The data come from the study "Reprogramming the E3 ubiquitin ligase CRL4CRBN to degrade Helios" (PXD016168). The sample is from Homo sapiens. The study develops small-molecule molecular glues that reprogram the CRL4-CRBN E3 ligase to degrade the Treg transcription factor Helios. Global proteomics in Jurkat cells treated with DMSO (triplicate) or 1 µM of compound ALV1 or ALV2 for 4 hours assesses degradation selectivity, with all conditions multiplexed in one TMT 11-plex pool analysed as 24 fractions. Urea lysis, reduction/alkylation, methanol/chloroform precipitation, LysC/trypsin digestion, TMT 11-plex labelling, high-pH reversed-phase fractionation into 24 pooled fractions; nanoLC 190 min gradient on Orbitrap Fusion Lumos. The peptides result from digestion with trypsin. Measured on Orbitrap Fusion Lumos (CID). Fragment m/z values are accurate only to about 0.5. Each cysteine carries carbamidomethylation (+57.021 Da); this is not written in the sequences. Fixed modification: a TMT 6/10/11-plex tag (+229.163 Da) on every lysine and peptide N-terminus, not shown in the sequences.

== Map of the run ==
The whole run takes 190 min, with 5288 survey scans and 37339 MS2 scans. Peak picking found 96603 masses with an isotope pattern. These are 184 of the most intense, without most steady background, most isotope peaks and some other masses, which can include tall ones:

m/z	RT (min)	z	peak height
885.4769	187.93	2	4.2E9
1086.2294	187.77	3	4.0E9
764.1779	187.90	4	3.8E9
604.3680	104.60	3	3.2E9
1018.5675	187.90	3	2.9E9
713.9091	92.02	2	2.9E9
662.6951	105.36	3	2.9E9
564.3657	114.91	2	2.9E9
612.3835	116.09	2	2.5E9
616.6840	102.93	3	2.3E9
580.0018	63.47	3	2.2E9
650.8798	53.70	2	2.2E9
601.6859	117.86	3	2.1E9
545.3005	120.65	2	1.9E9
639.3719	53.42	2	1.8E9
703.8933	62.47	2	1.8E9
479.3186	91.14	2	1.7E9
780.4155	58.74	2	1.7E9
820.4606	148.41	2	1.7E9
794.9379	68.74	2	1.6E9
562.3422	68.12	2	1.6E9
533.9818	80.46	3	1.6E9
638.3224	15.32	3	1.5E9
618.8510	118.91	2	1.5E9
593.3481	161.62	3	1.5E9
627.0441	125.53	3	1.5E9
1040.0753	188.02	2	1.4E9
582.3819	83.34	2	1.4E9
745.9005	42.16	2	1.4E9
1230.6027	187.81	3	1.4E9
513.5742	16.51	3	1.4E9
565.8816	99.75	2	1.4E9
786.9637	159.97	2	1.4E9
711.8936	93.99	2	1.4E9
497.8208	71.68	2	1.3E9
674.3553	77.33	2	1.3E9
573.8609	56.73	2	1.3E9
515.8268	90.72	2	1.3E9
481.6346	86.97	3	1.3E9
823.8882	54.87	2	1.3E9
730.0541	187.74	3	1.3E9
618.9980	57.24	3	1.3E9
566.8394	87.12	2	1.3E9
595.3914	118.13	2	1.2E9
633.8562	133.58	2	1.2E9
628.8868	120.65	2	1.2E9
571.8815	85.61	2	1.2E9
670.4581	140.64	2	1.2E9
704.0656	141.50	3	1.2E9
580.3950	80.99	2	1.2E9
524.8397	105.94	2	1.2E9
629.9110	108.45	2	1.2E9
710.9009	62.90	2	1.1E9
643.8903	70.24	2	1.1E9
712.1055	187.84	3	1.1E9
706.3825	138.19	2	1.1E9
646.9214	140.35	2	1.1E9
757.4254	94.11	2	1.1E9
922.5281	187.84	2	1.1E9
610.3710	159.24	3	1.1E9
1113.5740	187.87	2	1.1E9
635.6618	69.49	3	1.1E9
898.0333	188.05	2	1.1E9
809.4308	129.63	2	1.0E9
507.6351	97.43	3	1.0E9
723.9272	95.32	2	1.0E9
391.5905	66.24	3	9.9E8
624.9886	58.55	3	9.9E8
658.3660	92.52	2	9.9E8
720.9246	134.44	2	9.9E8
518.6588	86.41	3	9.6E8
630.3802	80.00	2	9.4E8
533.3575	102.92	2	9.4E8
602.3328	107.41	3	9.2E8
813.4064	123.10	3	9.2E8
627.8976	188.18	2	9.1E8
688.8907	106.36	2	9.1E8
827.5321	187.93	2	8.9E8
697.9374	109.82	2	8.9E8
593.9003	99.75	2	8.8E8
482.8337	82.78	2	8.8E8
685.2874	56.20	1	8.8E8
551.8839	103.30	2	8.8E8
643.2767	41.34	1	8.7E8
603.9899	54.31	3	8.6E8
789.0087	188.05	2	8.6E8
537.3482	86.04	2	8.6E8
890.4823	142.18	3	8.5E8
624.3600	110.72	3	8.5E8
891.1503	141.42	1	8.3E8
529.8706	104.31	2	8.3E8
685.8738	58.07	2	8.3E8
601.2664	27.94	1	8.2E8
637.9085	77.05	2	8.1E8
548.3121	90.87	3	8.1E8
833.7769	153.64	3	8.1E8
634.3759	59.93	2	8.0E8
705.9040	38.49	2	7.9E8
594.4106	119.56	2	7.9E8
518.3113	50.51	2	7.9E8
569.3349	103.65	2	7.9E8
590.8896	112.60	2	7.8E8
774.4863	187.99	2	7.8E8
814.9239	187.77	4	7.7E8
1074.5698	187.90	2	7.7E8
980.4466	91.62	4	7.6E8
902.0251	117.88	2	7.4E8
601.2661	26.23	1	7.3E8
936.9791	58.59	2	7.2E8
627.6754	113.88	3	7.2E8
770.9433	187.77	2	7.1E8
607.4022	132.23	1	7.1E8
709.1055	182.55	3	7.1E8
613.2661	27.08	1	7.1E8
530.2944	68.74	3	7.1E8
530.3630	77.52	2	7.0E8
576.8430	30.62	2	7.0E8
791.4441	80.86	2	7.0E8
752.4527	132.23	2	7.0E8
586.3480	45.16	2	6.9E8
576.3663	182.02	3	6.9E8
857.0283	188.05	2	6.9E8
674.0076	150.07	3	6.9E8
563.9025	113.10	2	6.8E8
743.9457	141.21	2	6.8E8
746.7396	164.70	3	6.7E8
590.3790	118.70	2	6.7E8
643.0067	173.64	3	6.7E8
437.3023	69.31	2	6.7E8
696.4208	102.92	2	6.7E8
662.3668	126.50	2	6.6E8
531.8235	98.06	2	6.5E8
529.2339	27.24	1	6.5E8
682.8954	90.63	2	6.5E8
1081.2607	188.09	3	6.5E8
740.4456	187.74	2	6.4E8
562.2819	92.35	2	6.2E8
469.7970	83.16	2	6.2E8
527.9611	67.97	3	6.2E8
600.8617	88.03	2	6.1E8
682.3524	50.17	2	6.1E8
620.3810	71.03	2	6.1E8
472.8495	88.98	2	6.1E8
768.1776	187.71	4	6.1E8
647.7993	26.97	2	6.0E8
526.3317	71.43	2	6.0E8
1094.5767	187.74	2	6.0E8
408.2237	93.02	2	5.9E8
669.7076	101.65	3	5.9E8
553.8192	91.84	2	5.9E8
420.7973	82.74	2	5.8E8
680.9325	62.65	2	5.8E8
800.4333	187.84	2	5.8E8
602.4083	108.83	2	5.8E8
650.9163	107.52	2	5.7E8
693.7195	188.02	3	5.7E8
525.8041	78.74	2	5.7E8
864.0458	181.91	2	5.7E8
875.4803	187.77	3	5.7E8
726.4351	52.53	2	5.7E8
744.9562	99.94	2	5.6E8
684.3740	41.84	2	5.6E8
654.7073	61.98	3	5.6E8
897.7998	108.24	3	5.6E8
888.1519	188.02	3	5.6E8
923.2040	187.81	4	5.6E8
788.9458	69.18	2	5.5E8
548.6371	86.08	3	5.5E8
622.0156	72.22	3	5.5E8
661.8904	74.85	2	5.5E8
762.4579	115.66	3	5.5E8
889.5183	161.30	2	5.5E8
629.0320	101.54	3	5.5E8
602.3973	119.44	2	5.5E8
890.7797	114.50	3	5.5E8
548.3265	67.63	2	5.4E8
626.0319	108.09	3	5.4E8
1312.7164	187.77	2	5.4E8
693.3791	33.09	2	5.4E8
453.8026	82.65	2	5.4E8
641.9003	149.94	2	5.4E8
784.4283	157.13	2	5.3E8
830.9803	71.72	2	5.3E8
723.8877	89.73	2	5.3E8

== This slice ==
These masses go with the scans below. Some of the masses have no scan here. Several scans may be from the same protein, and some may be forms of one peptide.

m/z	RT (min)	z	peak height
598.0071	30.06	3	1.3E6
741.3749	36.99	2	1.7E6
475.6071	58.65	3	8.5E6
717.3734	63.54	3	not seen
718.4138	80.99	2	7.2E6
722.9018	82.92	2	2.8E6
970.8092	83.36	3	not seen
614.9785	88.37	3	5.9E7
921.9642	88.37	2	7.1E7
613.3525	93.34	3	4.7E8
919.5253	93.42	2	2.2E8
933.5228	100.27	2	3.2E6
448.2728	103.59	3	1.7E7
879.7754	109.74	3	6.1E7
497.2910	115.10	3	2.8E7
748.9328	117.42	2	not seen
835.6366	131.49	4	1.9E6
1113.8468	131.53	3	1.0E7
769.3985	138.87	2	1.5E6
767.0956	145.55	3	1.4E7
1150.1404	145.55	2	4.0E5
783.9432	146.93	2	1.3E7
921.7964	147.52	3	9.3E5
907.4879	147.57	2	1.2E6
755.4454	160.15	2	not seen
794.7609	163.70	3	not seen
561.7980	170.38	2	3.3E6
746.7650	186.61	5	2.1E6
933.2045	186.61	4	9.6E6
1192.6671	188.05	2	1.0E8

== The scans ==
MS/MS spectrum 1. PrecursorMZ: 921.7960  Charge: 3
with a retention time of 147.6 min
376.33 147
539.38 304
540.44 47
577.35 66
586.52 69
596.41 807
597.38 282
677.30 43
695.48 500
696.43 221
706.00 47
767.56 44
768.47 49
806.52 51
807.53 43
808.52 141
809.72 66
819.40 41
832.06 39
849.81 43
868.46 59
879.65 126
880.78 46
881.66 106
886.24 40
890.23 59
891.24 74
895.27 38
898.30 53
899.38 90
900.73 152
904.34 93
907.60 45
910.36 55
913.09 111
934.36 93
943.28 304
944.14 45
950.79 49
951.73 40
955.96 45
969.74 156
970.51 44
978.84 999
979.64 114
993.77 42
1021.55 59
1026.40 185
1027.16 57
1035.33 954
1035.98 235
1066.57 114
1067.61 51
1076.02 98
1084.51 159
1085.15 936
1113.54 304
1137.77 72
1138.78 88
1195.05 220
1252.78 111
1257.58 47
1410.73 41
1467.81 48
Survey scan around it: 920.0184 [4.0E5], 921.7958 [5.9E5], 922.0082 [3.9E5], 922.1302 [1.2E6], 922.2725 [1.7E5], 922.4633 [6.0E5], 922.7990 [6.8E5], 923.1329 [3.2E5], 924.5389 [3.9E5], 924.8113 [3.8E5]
Call: AYIDNLM(ox)ADGTCQDAAIVGYK
Est. probability: 99%
Protein: Profilin-1 (PFN1, P07737)
Ions assigned: y(1) at 376.33, y(2) at 539.38, y(3) at 596.41, y(4) at 695.48, y(5) at 808.52, y(6) at 879.65, y(10)^2 at 677.30, b(3) at 577.35, b(5) at 806.52, b(7) at 1066.57, b(8) at 1137.77, b(9) at 1252.78, b(11) at 1410.73, b(11)^2 at 706.00, b(14)^2 at 907.60, b(15)^2 at 943.28, b(16)^2 at 978.84, b(17)^2 at 1035.33, b(18)^2 at 1084.51, b(20)^2 at 1195.05, b(16)-18^2 at 969.74, y(2) isotope at 540.44, y(3) isotope at 597.38, y(4) isotope at 696.43, y(5) isotope at 809.72, y(6) isotope at 880.78, b(7) isotope at 1067.61

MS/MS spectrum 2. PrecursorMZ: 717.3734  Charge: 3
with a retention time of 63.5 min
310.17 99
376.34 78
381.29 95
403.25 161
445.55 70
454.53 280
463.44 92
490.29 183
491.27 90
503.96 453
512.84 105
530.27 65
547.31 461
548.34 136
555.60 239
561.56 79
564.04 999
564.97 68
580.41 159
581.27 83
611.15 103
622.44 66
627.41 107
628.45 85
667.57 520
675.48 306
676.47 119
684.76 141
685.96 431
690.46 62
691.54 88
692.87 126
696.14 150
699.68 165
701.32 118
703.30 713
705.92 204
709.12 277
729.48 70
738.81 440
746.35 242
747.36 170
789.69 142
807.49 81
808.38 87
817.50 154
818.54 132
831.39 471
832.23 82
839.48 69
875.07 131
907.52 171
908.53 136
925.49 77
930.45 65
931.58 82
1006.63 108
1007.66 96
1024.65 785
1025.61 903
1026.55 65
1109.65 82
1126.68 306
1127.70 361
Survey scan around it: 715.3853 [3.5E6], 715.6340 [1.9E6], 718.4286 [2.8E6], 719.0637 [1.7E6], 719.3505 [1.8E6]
Call: QTYSESVPVIAAQGSNNR
Est. probability: 99%
Protein: Centrosomal protein of 120 kDa (CEP120, Q8N960)
Ions assigned: y(3) at 403.25, y(4) at 490.29, y(5) at 547.31, y(6) at 675.48, y(7) at 746.35, y(8) at 817.50, y(9) at 930.45, y(11) at 1126.68, y(11)^2 at 564.04, b(3) at 622.44, b(6) at 925.49, b(7) at 1024.65, b(8)^2 at 561.56, b(9)^2 at 611.15, b(10)^2 at 667.57, b(11)^2 at 703.30, b(12)^2 at 738.81, b(14)^2 at 831.39, b(16)^2 at 931.58, y(5)-17 at 530.27, b(6)-18 at 907.52, b(7)-18 at 1006.63, y(5) isotope at 548.34, y(6) isotope at 676.47

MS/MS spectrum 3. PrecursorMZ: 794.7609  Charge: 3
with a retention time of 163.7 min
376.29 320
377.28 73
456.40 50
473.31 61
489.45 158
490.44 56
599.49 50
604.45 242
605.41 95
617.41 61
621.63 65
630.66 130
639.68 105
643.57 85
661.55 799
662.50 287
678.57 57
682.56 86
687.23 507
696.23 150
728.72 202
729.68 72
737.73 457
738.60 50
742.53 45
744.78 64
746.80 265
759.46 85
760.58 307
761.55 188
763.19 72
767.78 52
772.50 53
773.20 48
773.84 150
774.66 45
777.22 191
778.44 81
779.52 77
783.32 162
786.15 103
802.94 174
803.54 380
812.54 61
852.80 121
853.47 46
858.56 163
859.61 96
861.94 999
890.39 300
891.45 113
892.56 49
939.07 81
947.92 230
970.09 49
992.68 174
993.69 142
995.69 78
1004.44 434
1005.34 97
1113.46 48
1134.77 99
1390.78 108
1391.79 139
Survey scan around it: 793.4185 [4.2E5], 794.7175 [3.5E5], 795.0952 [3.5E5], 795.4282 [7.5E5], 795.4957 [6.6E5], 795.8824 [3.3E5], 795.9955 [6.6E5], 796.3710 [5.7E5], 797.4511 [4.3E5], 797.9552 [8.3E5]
Call: EELGTVNGM(ox)TITMVGDLK
Est. probability: 99%
Protein: Multifunctional protein CAD (CAD, P27708)
Ions assigned: y(1) at 376.29, y(2) at 489.45, y(3) at 604.45, y(4) at 661.55, y(5) at 760.58, y(7) at 992.68, y(12)^2 at 763.19, y(13)^2 at 812.54, b(5) at 759.46, b(6) at 858.56, b(10)^2 at 639.68, b(11) at 1390.78, b(11)^2 at 696.23, b(12)^2 at 746.80, b(14)^2 at 861.94, b(15)^2 at 890.39, b(17)^2 at 1004.44, y(4)-18 at 643.57, y(5)-18 at 742.53, b(10)-18^2 at 630.66, b(11)-18^2 at 687.23, b(12)-18^2 at 737.73, b(13)-18^2 at 802.94, b(14)-18^2 at 852.80, b(16)^2 or y(16)^2 at 947.92, y(1) isotope at 377.28, y(2) isotope at 490.44, y(3) isotope at 605.41, y(4) isotope at 662.50, y(5) isotope at 761.55, b(6) isotope at 859.61

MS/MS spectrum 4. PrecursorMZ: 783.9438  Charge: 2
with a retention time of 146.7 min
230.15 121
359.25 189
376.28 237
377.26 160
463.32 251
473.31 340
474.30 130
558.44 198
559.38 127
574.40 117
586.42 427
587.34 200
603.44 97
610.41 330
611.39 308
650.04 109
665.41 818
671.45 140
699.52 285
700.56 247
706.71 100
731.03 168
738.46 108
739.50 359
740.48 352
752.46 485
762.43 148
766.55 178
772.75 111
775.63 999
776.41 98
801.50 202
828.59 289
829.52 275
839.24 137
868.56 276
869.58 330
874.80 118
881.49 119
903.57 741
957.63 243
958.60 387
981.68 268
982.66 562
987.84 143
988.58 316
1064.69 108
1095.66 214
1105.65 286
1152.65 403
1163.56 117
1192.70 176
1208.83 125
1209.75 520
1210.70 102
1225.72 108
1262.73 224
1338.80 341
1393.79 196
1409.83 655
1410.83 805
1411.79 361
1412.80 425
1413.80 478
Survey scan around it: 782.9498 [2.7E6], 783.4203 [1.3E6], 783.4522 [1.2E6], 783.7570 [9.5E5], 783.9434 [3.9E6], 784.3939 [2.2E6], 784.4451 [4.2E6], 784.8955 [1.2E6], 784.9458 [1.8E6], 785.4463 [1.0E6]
Call: ENILEEFSK
Est. probability: 99%
Protein: Heterogeneous nuclear ribonucleoprotein R (HNRNPR, O43390)
Ions assigned: y(1) at 376.28, y(2) at 463.32, y(3) at 610.41, y(4) at 739.50, y(5) at 868.56, y(6) at 981.68, y(8) at 1208.83, b(1) at 359.25, b(2) at 473.31, b(3) at 586.42, b(4) at 699.52, b(5) at 828.59, b(6) at 957.63, a(3) at 558.44, b(2) isotope at 474.30, b(3) isotope at 587.34

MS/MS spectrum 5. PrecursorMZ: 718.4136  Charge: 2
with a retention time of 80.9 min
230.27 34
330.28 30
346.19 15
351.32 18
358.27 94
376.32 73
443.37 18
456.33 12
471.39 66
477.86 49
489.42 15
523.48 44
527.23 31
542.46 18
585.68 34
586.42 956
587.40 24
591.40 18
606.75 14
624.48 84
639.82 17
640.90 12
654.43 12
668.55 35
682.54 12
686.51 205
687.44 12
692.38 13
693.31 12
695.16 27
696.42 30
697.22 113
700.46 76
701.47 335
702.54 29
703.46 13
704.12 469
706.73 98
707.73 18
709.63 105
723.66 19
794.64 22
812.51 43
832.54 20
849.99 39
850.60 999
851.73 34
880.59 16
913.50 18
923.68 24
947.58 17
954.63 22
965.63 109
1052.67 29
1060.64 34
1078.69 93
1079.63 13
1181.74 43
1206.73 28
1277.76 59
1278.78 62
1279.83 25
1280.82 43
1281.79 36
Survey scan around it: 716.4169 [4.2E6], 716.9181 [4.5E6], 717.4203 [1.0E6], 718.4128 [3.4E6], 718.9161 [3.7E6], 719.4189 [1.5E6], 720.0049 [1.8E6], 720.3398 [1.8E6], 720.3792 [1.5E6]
Call: QIDPETFK
Est. probability: 99%
Protein: DENN domain-containing protein 3 (DENND3, A2RUS2)
Ions assigned: y(1) at 376.32, y(2) at 523.48, y(3) at 624.48, y(5) at 850.60, y(6) at 965.63, y(7) at 1078.69, b(1) at 358.27, b(2) at 471.39, b(3) at 586.42, b(5) at 812.51, b(5)-18 at 794.64, a(1) at 330.28, precursor-18^2 at 709.63, b(3) isotope at 587.40, y(5) isotope at 851.73, y(7) isotope at 1079.63

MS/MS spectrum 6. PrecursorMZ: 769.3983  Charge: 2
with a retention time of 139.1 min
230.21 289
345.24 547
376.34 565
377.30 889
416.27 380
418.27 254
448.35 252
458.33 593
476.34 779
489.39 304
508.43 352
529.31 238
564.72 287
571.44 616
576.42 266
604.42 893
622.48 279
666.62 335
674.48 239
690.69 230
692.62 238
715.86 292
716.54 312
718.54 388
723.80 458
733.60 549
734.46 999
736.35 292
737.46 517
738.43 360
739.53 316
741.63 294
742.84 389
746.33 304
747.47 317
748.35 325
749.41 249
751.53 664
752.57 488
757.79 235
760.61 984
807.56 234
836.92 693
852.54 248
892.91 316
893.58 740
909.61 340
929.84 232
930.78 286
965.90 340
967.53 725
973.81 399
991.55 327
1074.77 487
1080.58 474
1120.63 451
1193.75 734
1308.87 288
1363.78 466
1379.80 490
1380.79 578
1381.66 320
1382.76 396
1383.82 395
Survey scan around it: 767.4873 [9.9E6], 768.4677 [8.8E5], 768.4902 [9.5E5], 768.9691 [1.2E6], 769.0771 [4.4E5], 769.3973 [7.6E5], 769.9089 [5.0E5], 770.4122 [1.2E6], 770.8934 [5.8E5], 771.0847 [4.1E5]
Call: DLIFCLENER
Est. probability: 99%
Protein: Transcription initiation factor TFIID subunit 4 (TAF4, O00268)
Ions assigned: y(3) at 418.27, y(7) at 967.53, y(8) at 1080.58, y(9) at 1193.75, b(1) at 345.24, b(2) at 458.33, b(3) at 571.44, b(4) at 718.54, b(6) at 991.55, b(7) at 1120.63, b(9) at 1363.78, y(4)-18 at 529.31, precursor-18^2 at 760.61

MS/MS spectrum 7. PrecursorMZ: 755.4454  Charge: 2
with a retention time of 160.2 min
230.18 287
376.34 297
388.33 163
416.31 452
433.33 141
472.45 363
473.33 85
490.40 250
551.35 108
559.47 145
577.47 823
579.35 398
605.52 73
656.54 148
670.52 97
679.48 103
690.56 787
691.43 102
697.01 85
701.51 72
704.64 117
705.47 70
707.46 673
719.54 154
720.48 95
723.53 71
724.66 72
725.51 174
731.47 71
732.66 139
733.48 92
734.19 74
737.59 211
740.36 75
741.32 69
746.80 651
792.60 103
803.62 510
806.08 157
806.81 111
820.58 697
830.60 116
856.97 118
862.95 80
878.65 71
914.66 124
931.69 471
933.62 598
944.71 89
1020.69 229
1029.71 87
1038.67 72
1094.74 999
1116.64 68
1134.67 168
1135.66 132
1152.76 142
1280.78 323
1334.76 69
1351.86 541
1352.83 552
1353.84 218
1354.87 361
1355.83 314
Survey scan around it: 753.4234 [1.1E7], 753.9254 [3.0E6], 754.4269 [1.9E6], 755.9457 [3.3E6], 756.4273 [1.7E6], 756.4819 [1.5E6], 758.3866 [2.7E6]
Call: WYQLLSNK
Est. probability: 99%
Protein: Centrosomal protein of 120 kDa (CEP120, Q8N960)
Ions assigned: y(1) at 376.34, y(2) at 490.40, y(3) at 577.47, y(4) at 690.56, y(5) at 803.62, y(6) at 931.69, y(7) at 1094.74, b(1) at 416.31, b(2) at 579.35, b(3) at 707.46, b(4) at 820.58, b(5) at 933.62, b(6) at 1020.69, b(7) at 1134.67, y(2)-18 at 472.45, y(3)-18 at 559.47, y(6)-17 at 914.66, b(7)-18 at 1116.64, a(1) at 388.33, a(2) at 551.35, a(3) at 679.48, precursor-18^2 at 746.80, y(2)-18 isotope at 473.33, y(4) isotope at 691.43, b(7) isotope at 1135.66

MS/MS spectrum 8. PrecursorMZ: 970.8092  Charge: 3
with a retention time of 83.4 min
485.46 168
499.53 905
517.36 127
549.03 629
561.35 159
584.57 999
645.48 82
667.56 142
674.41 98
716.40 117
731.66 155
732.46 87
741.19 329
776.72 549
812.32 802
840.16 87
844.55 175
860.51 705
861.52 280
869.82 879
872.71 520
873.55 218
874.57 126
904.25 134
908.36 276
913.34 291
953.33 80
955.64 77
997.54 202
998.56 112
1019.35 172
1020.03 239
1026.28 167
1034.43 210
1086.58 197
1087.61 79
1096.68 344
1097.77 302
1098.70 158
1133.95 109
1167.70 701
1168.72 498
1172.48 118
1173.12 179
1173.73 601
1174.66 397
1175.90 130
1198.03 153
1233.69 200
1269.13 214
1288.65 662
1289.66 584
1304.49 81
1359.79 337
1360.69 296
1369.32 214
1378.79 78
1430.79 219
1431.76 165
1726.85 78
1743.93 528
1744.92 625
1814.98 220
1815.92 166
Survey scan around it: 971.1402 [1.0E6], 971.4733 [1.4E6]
Call: MAEIGEHVAPSEAAN(deam)SLEQAQAAAER
Est. probability: 98%
Protein: Multifunctional protein CAD (CAD, P27708)
Ions assigned: y(5) at 517.36, y(6) at 645.48, y(7) at 716.40, y(8) at 844.55, y(10) at 1086.58, y(11) at 1173.73, y(12) at 1288.65, y(13) at 1359.79, y(14) at 1430.79, y(17) at 1743.93, y(17)^2 at 872.71, y(18) at 1814.98, y(18)^2 at 908.36, y(20)^2 at 1026.28, b(3) at 561.35, b(4) at 674.41, b(6) at 860.51, b(7) at 997.54, b(7)^2 at 499.53, b(8) at 1096.68, b(8)^2 at 549.03, b(9) at 1167.70, b(9)^2 at 584.57, b(12)^2 at 741.19, b(13)^2 at 776.72, b(14)^2 at 812.32, b(15)^2 at 869.82, b(16)^2 at 913.34, b(18)^2 at 1034.43, b(20)^2 at 1133.95, b(21)^2 at 1198.03, b(24)^2 at 1304.49, y(9)-18 at 955.64, y(17)-17 at 1726.85, b(16)-18^2 at 904.25, b(6) isotope at 861.52, b(7) isotope at 998.56, y(10) isotope at 1087.61, b(8) isotope at 1097.77, b(9) isotope at 1168.72, y(11) isotope at 1174.66, y(12) isotope at 1289.66, y(13) isotope at 1360.69, y(14) isotope at 1431.76, y(17) isotope at 1744.92, y(18) isotope at 1815.92

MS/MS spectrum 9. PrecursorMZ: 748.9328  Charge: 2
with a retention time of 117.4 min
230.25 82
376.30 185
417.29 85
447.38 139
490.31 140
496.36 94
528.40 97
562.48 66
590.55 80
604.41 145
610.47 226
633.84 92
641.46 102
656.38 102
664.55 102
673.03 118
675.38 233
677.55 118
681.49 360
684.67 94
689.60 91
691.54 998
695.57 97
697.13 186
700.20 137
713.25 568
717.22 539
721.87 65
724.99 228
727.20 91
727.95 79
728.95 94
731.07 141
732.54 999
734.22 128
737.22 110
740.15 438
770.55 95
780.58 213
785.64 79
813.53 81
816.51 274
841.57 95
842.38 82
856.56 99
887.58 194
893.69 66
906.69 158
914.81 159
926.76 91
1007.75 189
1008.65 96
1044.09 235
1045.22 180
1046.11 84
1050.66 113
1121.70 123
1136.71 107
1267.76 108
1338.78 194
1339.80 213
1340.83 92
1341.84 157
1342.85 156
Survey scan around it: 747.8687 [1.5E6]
Call: MENLVAYAK
Est. probability: 99%
Protein: CREB-binding protein (CREBBP, Q92793)
Ions assigned: y(1) at 376.30, y(2) at 447.38, y(3) at 610.47, y(4) at 681.49, y(5) at 780.58, y(6) at 893.69, y(7) at 1007.75, y(8) at 1136.71, b(2) at 490.31, b(3) at 604.41, b(5) at 816.51, b(6) at 887.58, b(7) at 1050.66, b(8) at 1121.70, precursor-18^2 at 740.15, y(7) isotope at 1008.65

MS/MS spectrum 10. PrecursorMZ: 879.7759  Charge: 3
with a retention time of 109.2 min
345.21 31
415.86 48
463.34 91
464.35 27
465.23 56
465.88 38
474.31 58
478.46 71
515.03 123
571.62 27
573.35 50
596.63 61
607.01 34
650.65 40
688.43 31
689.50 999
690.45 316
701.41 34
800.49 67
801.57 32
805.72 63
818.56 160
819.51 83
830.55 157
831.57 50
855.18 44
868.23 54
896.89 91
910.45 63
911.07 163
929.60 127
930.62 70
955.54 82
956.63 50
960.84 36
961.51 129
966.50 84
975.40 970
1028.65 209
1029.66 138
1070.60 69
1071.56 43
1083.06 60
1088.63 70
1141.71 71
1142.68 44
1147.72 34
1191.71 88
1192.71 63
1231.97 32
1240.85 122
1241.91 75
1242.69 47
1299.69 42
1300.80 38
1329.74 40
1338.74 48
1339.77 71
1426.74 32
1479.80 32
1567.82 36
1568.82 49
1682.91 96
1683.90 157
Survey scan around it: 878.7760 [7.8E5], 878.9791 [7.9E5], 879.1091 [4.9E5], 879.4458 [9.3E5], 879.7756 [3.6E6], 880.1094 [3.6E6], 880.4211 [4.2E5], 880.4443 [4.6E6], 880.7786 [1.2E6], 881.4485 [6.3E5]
Call: DEVQEVVYFSAADHEPESK
Est. probability: 99%
Protein: Secernin-1 (SCRN1, Q12765)
Ions assigned: y(2) at 463.34, y(4) at 689.50, y(5) at 818.56, y(6) at 955.54, y(6)^2 at 478.46, y(7) at 1070.60, y(8) at 1141.71, y(9)^2 at 607.01, y(10) at 1299.69, y(10)^2 at 650.65, y(12)^2 at 805.72, y(13)^2 at 855.18, b(2) at 474.31, b(3) at 573.35, b(4) at 701.41, b(5) at 830.55, b(6) at 929.60, b(7) at 1028.65, b(7)^2 at 515.03, b(8) at 1191.71, b(9) at 1338.74, b(12) at 1567.82, b(13) at 1682.91, b(14)^2 at 910.45, b(15)^2 at 975.40, y(5)-18 at 800.49, b(11)-17 at 1479.80, y(2) isotope at 464.35, y(4) isotope at 690.45, y(5) isotope at 819.51, b(5) isotope at 831.57, b(6) isotope at 930.62, y(6) isotope at 956.63, b(7) isotope at 1029.66, y(7) isotope at 1071.56, y(8) isotope at 1142.68, b(8) isotope at 1192.71, y(10) isotope at 1300.80

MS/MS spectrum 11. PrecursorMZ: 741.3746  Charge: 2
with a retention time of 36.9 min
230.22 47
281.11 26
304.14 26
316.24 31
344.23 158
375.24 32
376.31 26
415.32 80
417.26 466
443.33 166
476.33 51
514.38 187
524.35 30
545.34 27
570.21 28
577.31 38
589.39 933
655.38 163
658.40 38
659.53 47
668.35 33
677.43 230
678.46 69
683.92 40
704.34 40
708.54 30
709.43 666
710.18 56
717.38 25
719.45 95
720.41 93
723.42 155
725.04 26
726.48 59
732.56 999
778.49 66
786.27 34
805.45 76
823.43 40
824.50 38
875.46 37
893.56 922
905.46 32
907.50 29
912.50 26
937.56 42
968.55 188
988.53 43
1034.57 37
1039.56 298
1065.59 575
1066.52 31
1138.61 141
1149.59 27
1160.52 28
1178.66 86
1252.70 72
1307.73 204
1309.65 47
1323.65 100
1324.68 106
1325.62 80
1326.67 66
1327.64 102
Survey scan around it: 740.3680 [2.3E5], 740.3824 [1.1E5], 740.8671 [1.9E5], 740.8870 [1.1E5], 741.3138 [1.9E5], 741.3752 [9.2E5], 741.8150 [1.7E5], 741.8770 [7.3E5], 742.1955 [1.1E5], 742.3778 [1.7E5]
Call: NVAYTDGDLER
Est. probability: 99%
Protein: Multifunctional protein CAD (CAD, P27708)
Ions assigned: y(2) at 304.14, y(3) at 417.26, y(5) at 589.39, y(6) at 704.34, y(7) at 805.45, y(8) at 968.55, y(9) at 1039.56, y(10) at 1138.61, b(1) at 344.23, b(2) at 443.33, b(3) at 514.38, b(4) at 677.43, b(5) at 778.49, b(6) at 893.56, b(8) at 1065.59, b(9) at 1178.66, b(10) at 1307.73, b(4)-18 at 659.53, b(6)-18 at 875.46, a(1) at 316.24, a(2) at 415.32, precursor-18^2 at 732.56, b(4) isotope at 678.46, b(8) isotope at 1066.52

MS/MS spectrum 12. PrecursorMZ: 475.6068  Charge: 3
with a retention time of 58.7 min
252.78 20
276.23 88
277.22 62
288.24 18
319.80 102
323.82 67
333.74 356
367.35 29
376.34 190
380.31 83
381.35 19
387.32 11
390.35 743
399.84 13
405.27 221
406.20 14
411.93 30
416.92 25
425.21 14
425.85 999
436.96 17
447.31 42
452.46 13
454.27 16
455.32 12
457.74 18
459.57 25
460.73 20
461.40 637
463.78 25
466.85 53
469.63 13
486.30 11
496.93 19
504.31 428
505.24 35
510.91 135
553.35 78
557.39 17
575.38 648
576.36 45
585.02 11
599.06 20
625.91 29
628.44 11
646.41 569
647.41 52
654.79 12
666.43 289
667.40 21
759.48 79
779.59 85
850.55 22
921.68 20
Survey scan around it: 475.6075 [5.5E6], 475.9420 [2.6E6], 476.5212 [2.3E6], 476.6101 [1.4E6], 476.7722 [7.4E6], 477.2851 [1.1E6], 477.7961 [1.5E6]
Call: HADILAAVETR
Est. probability: 99%
Protein: F-box only protein 28 (FBXO28, Q9NVF7)
Ions assigned: y(2) at 276.23, y(3) at 405.27, y(4) at 504.31, y(6) at 646.41, y(6)^2 at 323.82, y(7) at 759.48, y(7)^2 at 380.31, b(1) at 367.35, b(3) at 553.35, b(4) at 666.43, b(4)^2 at 333.74, b(5) at 779.59, b(5)^2 at 390.35, b(6) at 850.55, b(6)^2 at 425.85, b(7) at 921.68, b(7)^2 at 461.40, b(8)^2 at 510.91, b(10)^2 at 625.91, b(6)-18^2 at 416.92, y(5) or b(9)^2 at 575.38, y(3) isotope at 406.20, y(4) isotope at 505.24, y(6) isotope at 647.41, b(4) isotope at 667.40

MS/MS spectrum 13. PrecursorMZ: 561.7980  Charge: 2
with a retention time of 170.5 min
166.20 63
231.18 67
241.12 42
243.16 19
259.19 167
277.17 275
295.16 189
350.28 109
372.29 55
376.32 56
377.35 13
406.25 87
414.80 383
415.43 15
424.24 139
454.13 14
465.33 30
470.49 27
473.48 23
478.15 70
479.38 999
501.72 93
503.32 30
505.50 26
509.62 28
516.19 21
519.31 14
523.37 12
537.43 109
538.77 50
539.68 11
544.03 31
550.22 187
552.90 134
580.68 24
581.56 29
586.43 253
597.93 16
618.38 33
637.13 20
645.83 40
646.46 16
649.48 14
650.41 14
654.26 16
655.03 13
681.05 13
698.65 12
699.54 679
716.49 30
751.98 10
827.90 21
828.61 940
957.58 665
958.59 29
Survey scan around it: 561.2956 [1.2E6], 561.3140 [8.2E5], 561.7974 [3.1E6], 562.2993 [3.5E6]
Compared with scan 4, this peptide measures about 444.29 Da lighter. The peaks in common include that scan's b(2), b(3), b(4), b(5) and b(6). Moved by the same mass: that scan's y(3) to 166.20 (y(1) here), y(4) to 295.16 (y(2) here), y(5) to 424.24 (y(3) here), y(6) to 537.43 (y(4) here).
Call: ENILEEF
Est. probability: 99%
Protein: Heterogeneous nuclear ribonucleoprotein R (HNRNPR, O43390)
Ions assigned: y(1) at 166.20, y(2) at 295.16, y(3) at 424.24, y(4) at 537.43, b(2) at 473.48, b(3) at 586.43, b(4) at 699.54, b(5) at 828.61, b(6) at 957.58, y(2)-18 at 277.17, y(3)-18 at 406.25, precursor-18^2 at 552.90, b(6) isotope at 958.59

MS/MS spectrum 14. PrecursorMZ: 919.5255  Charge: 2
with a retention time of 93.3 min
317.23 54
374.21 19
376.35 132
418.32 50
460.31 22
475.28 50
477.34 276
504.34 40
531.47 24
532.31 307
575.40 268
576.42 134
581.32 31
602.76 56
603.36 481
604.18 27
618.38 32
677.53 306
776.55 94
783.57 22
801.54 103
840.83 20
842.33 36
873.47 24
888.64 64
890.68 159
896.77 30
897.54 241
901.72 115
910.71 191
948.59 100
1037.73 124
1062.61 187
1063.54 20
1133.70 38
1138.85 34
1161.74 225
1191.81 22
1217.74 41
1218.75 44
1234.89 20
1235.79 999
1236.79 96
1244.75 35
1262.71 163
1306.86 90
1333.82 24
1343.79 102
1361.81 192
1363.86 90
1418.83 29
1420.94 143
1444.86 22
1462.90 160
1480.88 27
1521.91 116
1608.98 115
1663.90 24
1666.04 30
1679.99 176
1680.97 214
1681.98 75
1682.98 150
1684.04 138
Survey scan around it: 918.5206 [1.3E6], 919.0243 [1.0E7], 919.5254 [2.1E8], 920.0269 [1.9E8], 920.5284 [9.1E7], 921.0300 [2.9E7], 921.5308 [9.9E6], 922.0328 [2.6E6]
Call: STGGAPTFNVTVTK
Est. probability: 99%
Protein: Profilin-1 (PFN1, P07737)
Ions assigned: y(1) at 376.35, y(2) at 477.34, y(3) at 576.42, y(4) at 677.53, y(5) at 776.55, y(6) at 890.68, y(7) at 1037.73, y(8) at 1138.85, y(9) at 1235.79, y(9)^2 at 618.38, y(10) at 1306.86, y(11) at 1363.86, y(12) at 1420.94, y(13) at 1521.91, b(1) at 317.23, b(2) at 418.32, b(3) at 475.28, b(4) at 532.31, b(5) at 603.36, b(7) at 801.54, b(8) at 948.59, b(9) at 1062.61, b(10) at 1161.74, b(11) at 1262.71, b(12) at 1361.81, b(13) at 1462.90, y(2)-17 at 460.31, y(9)-18 at 1217.74, y(9)-17 at 1218.75, b(7)-18 at 783.57, b(11)-18 at 1244.75, b(12)-18 at 1343.79, b(13)-18 at 1444.86, a(4) at 504.34, a(5) at 575.40, a(10) at 1133.70, a(12) at 1333.82, precursor-18^2 at 910.71, b(5) isotope at 604.18, b(9) isotope at 1063.54, y(9) isotope at 1236.79

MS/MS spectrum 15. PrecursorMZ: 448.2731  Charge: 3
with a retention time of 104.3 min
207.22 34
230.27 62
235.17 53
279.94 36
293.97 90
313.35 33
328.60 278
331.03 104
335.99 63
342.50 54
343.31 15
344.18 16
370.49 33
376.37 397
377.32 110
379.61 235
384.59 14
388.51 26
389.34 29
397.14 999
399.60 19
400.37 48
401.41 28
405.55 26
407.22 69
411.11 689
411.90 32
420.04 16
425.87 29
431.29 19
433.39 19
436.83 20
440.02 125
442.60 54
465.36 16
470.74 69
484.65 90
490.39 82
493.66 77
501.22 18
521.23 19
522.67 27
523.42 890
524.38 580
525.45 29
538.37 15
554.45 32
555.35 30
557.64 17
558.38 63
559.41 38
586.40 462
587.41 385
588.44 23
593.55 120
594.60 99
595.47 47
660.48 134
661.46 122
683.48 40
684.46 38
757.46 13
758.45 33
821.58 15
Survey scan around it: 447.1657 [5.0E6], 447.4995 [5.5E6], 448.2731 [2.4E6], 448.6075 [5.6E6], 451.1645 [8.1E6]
Call: IGWPHFK
Est. probability: 99%
Protein: GTPase Era, mitochondrial (ERAL1, O75616)
Ions assigned: y(1) at 376.37, y(2) at 523.42, y(3) at 660.48, y(3)^2 at 331.03, y(4)^2 at 379.61, b(2) at 400.37, b(3) at 586.40, b(3)^2 at 293.97, b(4) at 683.48, b(5)^2 at 411.11, b(6)^2 at 484.65, a(3) at 558.38, y(1) isotope at 377.32

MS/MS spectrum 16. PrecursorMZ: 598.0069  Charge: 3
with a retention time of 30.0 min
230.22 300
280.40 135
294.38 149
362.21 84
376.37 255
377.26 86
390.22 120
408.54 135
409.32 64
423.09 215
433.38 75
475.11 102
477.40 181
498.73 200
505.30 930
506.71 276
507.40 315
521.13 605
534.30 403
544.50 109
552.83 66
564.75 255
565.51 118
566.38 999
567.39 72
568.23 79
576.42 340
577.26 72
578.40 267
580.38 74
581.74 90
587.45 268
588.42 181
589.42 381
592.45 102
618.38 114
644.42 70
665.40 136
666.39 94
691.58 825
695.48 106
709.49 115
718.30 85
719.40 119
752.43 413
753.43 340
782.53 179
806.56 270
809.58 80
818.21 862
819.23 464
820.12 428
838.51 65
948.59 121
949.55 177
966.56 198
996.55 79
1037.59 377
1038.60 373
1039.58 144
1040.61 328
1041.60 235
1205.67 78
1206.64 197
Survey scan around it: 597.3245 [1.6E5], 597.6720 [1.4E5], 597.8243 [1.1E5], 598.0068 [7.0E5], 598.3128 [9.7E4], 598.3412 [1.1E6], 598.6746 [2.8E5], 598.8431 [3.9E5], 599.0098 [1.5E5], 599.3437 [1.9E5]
Call: KPCPVSCEK
Est. probability: 99%
Protein: Zinc finger CCCH-type antiviral protein 1-like (ZC3HAV1L, Q96H79)
Ions assigned: y(1) at 376.37, y(2) at 505.30, y(3) at 665.40, y(4) at 752.43, y(6) at 948.59, y(6)^2 at 475.11, y(8) at 1205.67, b(1) at 587.45, b(1)^2 at 294.38, b(3)^2 at 423.09, b(5) at 1040.61, b(5)^2 at 521.13, b(6)^2 at 564.75, b(7)^2 at 644.42, y(1) isotope at 377.26, b(5) isotope at 1041.60

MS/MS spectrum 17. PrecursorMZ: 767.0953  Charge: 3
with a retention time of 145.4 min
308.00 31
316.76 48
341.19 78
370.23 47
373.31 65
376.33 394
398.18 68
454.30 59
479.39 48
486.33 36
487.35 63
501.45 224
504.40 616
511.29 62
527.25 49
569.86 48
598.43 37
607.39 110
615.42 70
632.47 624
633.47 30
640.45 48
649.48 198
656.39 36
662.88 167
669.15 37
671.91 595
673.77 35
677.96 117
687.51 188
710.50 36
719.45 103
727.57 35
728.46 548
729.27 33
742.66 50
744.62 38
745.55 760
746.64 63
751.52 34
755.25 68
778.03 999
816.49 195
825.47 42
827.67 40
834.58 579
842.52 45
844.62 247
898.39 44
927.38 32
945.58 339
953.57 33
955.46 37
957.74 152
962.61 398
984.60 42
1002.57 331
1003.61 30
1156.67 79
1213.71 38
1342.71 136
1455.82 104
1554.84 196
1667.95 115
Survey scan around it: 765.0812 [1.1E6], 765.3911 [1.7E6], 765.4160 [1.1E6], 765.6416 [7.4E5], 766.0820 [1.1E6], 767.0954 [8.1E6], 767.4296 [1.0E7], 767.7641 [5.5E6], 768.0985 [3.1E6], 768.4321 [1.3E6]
Call: TAVWEEGPGGELVIQQK
Est. probability: 99%
Protein: GTPase Era, mitochondrial (ERAL1, O75616)
Ions assigned: y(1) at 376.33, y(2) at 504.40, y(3) at 632.47, y(3)^2 at 316.76, y(4) at 745.55, y(4)^2 at 373.31, y(5) at 844.62, y(6) at 957.74, y(6)^2 at 479.39, y(10)^2 at 649.48, y(11)^2 at 677.96, y(12)^2 at 742.66, b(3) at 501.45, b(4) at 687.51, b(5) at 816.49, b(6) at 945.58, b(7) at 1002.57, b(9) at 1156.67, b(10) at 1213.71, b(10)^2 at 607.39, b(11) at 1342.71, b(11)^2 at 671.91, b(12) at 1455.82, b(12)^2 at 728.46, b(13) at 1554.84, b(13)^2 at 778.03, b(14) at 1667.95, b(14)^2 at 834.58, b(16)^2 at 962.61, y(2)-18 at 486.33, y(2)-17 at 487.35, y(3)-17 at 615.42, y(4)-18 at 727.57, y(5)-17 at 827.67, y(10)-18^2 at 640.45, y(11)-18^2 at 669.15, b(7)-18 at 984.60, b(9)-18^2 at 569.86, b(10)-18^2 at 598.43, b(11)-18^2 at 662.88, b(12)-18^2 at 719.45, b(14)-18^2 at 825.47, b(16)-18^2 at 953.57, y(3) isotope at 633.47, y(4) isotope at 746.64, b(7) isotope at 1003.61

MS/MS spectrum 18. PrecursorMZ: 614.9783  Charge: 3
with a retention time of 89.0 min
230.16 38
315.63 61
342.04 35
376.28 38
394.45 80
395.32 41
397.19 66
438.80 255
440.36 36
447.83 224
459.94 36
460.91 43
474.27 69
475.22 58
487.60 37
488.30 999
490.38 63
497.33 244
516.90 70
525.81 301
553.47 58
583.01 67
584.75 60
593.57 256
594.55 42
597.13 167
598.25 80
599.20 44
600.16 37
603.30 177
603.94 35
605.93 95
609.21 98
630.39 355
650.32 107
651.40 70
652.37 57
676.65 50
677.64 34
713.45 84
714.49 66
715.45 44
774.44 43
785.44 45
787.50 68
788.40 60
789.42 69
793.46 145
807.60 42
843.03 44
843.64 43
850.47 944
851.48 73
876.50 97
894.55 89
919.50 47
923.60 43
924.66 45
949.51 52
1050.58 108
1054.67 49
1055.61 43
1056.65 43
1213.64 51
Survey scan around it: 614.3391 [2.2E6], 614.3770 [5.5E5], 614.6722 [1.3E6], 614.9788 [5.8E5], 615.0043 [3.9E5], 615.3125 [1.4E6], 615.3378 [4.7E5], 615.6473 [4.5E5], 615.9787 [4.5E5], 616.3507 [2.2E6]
Call: QFCQTVGYPCVVR
Est. probability: 85%
Protein: Multifunctional protein CAD (CAD, P27708)
Ions assigned: y(5) at 630.39, y(7) at 850.47, y(8) at 949.51, b(5) at 894.55, b(5)^2 at 447.83, b(6)^2 at 497.33, b(8) at 1213.64, b(11)^2 at 785.44, b(5)-18 at 876.50, b(6)-18^2 or b(2)-17 at 488.30, y(9)^2 or b(7)^2 at 525.81, y(6) or b(4) at 793.46, y(9) or b(7) at 1050.58, precursor-18^3 at 609.21, y(7) isotope at 851.48

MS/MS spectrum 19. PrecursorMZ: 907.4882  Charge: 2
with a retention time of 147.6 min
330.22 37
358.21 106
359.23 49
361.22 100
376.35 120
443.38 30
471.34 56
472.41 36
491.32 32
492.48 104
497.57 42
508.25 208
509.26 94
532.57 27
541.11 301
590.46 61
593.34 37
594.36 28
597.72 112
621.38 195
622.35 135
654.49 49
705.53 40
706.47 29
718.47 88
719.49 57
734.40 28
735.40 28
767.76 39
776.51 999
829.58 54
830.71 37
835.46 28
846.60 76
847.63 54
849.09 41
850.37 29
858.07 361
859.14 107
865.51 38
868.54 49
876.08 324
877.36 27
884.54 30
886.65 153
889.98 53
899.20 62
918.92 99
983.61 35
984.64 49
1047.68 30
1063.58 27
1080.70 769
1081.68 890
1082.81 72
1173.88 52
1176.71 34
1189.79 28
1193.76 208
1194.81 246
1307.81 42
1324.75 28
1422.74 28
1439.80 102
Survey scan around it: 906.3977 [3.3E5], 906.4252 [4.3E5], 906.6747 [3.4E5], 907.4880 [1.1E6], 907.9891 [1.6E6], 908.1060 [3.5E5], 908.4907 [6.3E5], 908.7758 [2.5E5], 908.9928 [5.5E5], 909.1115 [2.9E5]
Call: M(ox)LDESFQWRK
Est. probability: 98%
Protein: Motile sperm domain-containing protein 2 (MOSPD2, Q8NHP6)
Ions assigned: y(1) at 376.35, y(2) at 532.57, y(3) at 718.47, y(4) at 846.60, y(5)^2 at 497.57, y(6) at 1080.70, y(6)^2 at 541.11, y(8) at 1324.75, b(4) at 734.40, y(1)-18 at 358.21, y(4)-17 at 829.58, y(6)-17 at 1063.58, y(8)-17 at 1307.81, y(4)-17 isotope at 830.71

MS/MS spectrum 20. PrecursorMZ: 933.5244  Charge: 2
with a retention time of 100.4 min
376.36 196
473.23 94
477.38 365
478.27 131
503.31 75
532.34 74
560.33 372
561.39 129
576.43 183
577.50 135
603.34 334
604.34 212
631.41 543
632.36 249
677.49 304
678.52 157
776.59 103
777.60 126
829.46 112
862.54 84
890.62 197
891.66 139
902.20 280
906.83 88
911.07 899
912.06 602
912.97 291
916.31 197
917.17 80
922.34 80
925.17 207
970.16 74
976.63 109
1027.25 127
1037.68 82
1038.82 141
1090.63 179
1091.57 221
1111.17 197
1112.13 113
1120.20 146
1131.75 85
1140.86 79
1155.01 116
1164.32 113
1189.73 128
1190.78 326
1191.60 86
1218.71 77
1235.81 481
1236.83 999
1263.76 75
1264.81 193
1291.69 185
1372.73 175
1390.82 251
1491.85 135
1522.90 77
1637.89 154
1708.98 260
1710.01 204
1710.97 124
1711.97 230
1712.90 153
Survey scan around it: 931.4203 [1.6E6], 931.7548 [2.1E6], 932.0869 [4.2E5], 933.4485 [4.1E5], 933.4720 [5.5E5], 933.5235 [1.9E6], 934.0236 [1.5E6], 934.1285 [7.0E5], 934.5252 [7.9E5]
Compared with scan 14, this peptide measures about 28.00 Da heavier. The peaks in common include that scan's y(1), y(2), y(3), y(4), y(5), y(6), y(7) and y(9). Moved by the same mass: that scan's b(3) to 503.31, b(4) to 560.33, b(5) to 631.41, b(7) to 829.46, b(8) to 976.63.
Call: S(fo)TGGAPTFNVTVTK
Est. probability: 55%
Could also be: ST(fo)GGAPTFNVTVTK 35%
Protein: Profilin-1 (PFN1, P07737)
Ions assigned for the first candidate: y(1) at 376.36, y(2) at 477.38, y(3) at 576.43, y(4) at 677.49, y(5) at 776.59, y(6) at 890.62, y(7) at 1037.68, y(9) at 1235.81, b(3) at 503.31, b(4) at 560.33, b(5) at 631.41, b(7) at 829.46, b(8) at 976.63, b(9) at 1090.63, b(10) at 1189.73, y(9)-17 at 1218.71, b(12)-17 at 1372.73, a(4) at 532.34, a(5) at 603.34, y(2) isotope at 478.27, b(4) isotope at 561.39, b(5) isotope at 632.36, y(4) isotope at 678.52, y(6) isotope at 891.66

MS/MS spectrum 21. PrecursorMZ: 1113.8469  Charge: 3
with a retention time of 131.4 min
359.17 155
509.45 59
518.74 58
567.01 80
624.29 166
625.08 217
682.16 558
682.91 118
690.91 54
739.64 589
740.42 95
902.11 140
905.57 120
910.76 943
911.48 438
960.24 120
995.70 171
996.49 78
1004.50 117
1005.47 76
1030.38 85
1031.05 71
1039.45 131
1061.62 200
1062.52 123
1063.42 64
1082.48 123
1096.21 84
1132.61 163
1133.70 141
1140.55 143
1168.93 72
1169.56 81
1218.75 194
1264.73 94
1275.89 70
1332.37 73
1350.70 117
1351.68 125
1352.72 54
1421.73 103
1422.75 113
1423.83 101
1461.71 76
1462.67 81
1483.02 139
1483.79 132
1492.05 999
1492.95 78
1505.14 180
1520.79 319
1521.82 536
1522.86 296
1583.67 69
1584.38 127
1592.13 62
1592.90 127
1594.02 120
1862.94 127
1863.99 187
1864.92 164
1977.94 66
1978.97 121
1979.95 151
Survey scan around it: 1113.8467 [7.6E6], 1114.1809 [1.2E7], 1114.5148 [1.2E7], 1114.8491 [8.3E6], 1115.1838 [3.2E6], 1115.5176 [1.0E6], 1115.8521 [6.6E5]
Call: EPGGGSFRDDDDINDVASMAGVNLSEESAR
Est. probability: 90%
Protein: Transcription initiation factor TFIID subunit 4 (TAF4, O00268)
Ions assigned: y(8) at 905.57, y(9) at 1004.50, y(10) at 1061.62, y(13) at 1350.70, y(14) at 1421.73, y(15) at 1520.79, y(18) at 1862.94, y(19) at 1977.94, b(1) at 359.17, b(8)^2 at 509.45, b(10)^2 at 624.29, b(11)^2 at 682.16, b(12)^2 at 739.64, b(15)^2 at 910.76, b(16)^2 at 960.24, b(17)^2 at 995.70, b(18)^2 at 1039.45, b(21)^2 at 1168.93, b(29)^2 at 1583.67, b(9)^2 or y(11)^2 at 567.01, y(11) or b(9) at 1132.61, y(9) isotope at 1005.47, y(10) isotope at 1062.52, y(14) isotope at 1422.75

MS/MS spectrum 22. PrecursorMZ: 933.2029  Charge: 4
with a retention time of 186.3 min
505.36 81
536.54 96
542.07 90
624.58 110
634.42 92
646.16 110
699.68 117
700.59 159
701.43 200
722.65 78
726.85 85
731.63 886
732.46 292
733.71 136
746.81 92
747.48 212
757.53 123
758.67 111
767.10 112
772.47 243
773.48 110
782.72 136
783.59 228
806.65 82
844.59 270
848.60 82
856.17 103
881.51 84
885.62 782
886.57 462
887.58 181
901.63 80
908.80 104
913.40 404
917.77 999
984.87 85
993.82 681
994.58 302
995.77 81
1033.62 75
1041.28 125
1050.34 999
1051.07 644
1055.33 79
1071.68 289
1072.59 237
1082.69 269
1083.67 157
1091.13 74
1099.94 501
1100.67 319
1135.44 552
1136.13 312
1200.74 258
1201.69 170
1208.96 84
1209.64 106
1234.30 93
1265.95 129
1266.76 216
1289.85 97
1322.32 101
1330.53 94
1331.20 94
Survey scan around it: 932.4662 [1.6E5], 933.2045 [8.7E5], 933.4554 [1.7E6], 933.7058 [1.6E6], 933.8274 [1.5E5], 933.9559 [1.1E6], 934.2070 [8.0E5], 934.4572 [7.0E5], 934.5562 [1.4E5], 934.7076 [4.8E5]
Call: QDVEALWENM(ox)AVIDCFASDHAPHTLEEK
Est. probability: 99%
Protein: Multifunctional protein CAD (CAD, P27708)
Ions assigned: y(2) at 505.36, y(3) at 634.42, y(4) at 747.48, y(5) at 848.60, y(7) at 1082.69, y(7)^2 at 542.07, y(9)^2 at 646.16, y(12)^2 at 782.72, y(13)^2 at 856.17, y(15)^2 at 993.82, y(16)^2 at 1050.34, y(17)^2 at 1099.94, y(18)^2 at 1135.44, y(19)^2 at 1208.96, y(20)^2 at 1265.95, y(21)^2 at 1330.53, b(4) at 701.43, b(5) at 772.47, b(6) at 885.62, b(7) at 1071.68, b(8) at 1200.74, b(10)^2 at 731.63, b(5) isotope at 773.48, b(6) isotope at 886.57, b(7) isotope at 1072.59, y(7) isotope at 1083.67, b(8) isotope at 1201.69

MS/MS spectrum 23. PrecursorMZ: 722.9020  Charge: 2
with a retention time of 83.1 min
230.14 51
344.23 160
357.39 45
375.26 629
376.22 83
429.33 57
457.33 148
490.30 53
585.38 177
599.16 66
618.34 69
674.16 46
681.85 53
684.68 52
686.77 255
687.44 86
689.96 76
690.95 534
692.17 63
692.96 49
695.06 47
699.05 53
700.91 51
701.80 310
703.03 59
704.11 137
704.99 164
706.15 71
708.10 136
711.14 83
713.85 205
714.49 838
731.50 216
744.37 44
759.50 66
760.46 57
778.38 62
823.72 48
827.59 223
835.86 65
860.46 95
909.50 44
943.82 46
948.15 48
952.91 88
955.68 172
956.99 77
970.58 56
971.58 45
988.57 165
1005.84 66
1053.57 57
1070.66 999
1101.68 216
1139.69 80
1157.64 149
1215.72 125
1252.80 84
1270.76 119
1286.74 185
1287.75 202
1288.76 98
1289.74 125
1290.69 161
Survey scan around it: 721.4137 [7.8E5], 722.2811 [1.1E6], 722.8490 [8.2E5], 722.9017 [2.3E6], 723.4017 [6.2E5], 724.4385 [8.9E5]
Call: NLQELQDSIR
Est. probability: 99%
Protein: Centrosomal protein of 120 kDa (CEP120, Q8N960)
Ions assigned: y(3) at 375.26, y(4) at 490.30, y(5) at 618.34, y(6) at 731.50, y(7) at 860.46, y(8) at 988.57, y(9) at 1101.68, b(1) at 344.23, b(2) at 457.33, b(3) at 585.38, b(5) at 827.59, b(6) at 955.68, b(7) at 1070.66, b(8) at 1157.64, b(9) at 1270.76, y(8)-18 at 970.58, b(7)-17 at 1053.57, b(8)-18 at 1139.69, b(9)-18 at 1252.80, a(2) at 429.33, precursor-18^2 at 713.85, y(3) isotope at 376.22

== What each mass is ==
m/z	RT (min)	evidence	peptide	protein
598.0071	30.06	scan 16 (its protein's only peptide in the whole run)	KPCPVSCEK	ZC3HAV1L (rests on one peptide)
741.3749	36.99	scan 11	NVAYTDGDLER	CAD
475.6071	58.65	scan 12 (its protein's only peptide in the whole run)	HADILAAVETR	FBXO28 (rests on one peptide)
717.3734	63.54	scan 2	QTYSESVPVIAAQGSNNR	CEP120
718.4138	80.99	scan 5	QIDPETFK	DENND3
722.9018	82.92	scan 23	NLQELQDSIR	CEP120
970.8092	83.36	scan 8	MAEIGEHVAPSEAAN(deam)SLEQAQAAAER	CAD
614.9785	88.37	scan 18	QFCQTVGYPCVVR	CAD
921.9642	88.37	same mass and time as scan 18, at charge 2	QFCQTVGYPCVVR	CAD
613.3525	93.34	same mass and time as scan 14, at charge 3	STGGAPTFNVTVTK	PFN1
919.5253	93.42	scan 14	STGGAPTFNVTVTK	PFN1
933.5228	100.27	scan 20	S(fo)TGGAPTFNVTVTK (site uncertain)	PFN1
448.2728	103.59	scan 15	IGWPHFK	ERAL1
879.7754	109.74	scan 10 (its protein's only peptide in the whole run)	DEVQEVVYFSAADHEPESK	SCRN1 (rests on one peptide)
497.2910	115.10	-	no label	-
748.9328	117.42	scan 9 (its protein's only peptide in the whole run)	MENLVAYAK	CREBBP (rests on one peptide)
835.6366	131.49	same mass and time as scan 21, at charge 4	EPGGGSFRDDDDINDVASMAGVNLSEESAR	TAF4
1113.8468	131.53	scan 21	EPGGGSFRDDDDINDVASMAGVNLSEESAR	TAF4
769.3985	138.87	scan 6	DLIFCLENER	TAF4
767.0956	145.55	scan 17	TAVWEEGPGGELVIQQK	ERAL1
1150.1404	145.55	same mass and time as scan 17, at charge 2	TAVWEEGPGGELVIQQK	ERAL1
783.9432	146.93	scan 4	ENILEEFSK	HNRNPR
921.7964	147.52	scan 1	AYIDNLM(ox)ADGTCQDAAIVGYK	PFN1
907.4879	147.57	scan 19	M(ox)LDESFQWRK	MOSPD2
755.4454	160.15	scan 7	WYQLLSNK	CEP120
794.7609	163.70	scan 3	EELGTVNGM(ox)TITMVGDLK	CAD
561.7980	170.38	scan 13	ENILEEF	HNRNPR
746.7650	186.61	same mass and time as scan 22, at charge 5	QDVEALWENM(ox)AVIDCFASDHAPHTLEEK	CAD
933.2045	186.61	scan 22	QDVEALWENM(ox)AVIDCFASDHAPHTLEEK	CAD
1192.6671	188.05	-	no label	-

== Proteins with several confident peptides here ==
- Scans 1, 14 and 20: 2 peptides of Profilin-1 (PFN1, P07737). These scans cover residues 6-26 and 92-105 of its 140 residues.
- Scans 2, 7 and 23: 3 peptides of Centrosomal protein of 120 kDa (CEP120, Q8N960). These scans cover residues 111-118, 575-592 and 747-756 of its 986 residues.
- Scans 3, 8, 11, 18 and 22: 5 peptides of Multifunctional protein CAD (CAD, P27708). These scans cover residues 522-547, 1076-1088, 1099-1109, 1668-1695 and 2065-2082 of its 2225 residues.
- Scans 4 and 13: 2 peptides of Heterogeneous nuclear ribonucleoprotein R (HNRNPR, O43390). These scans cover residues 260-268 of its 633 residues.
- Scans 6 and 21: 2 peptides of Transcription initiation factor TFIID subunit 4 (TAF4, O00268). These scans cover residues 822-851 and 1062-1071 of its 1085 residues.
- Scans 15 and 17: 2 peptides of GTPase Era, mitochondrial (ERAL1, O75616). These scans cover residues 297-303 and 372-388 of its 437 residues.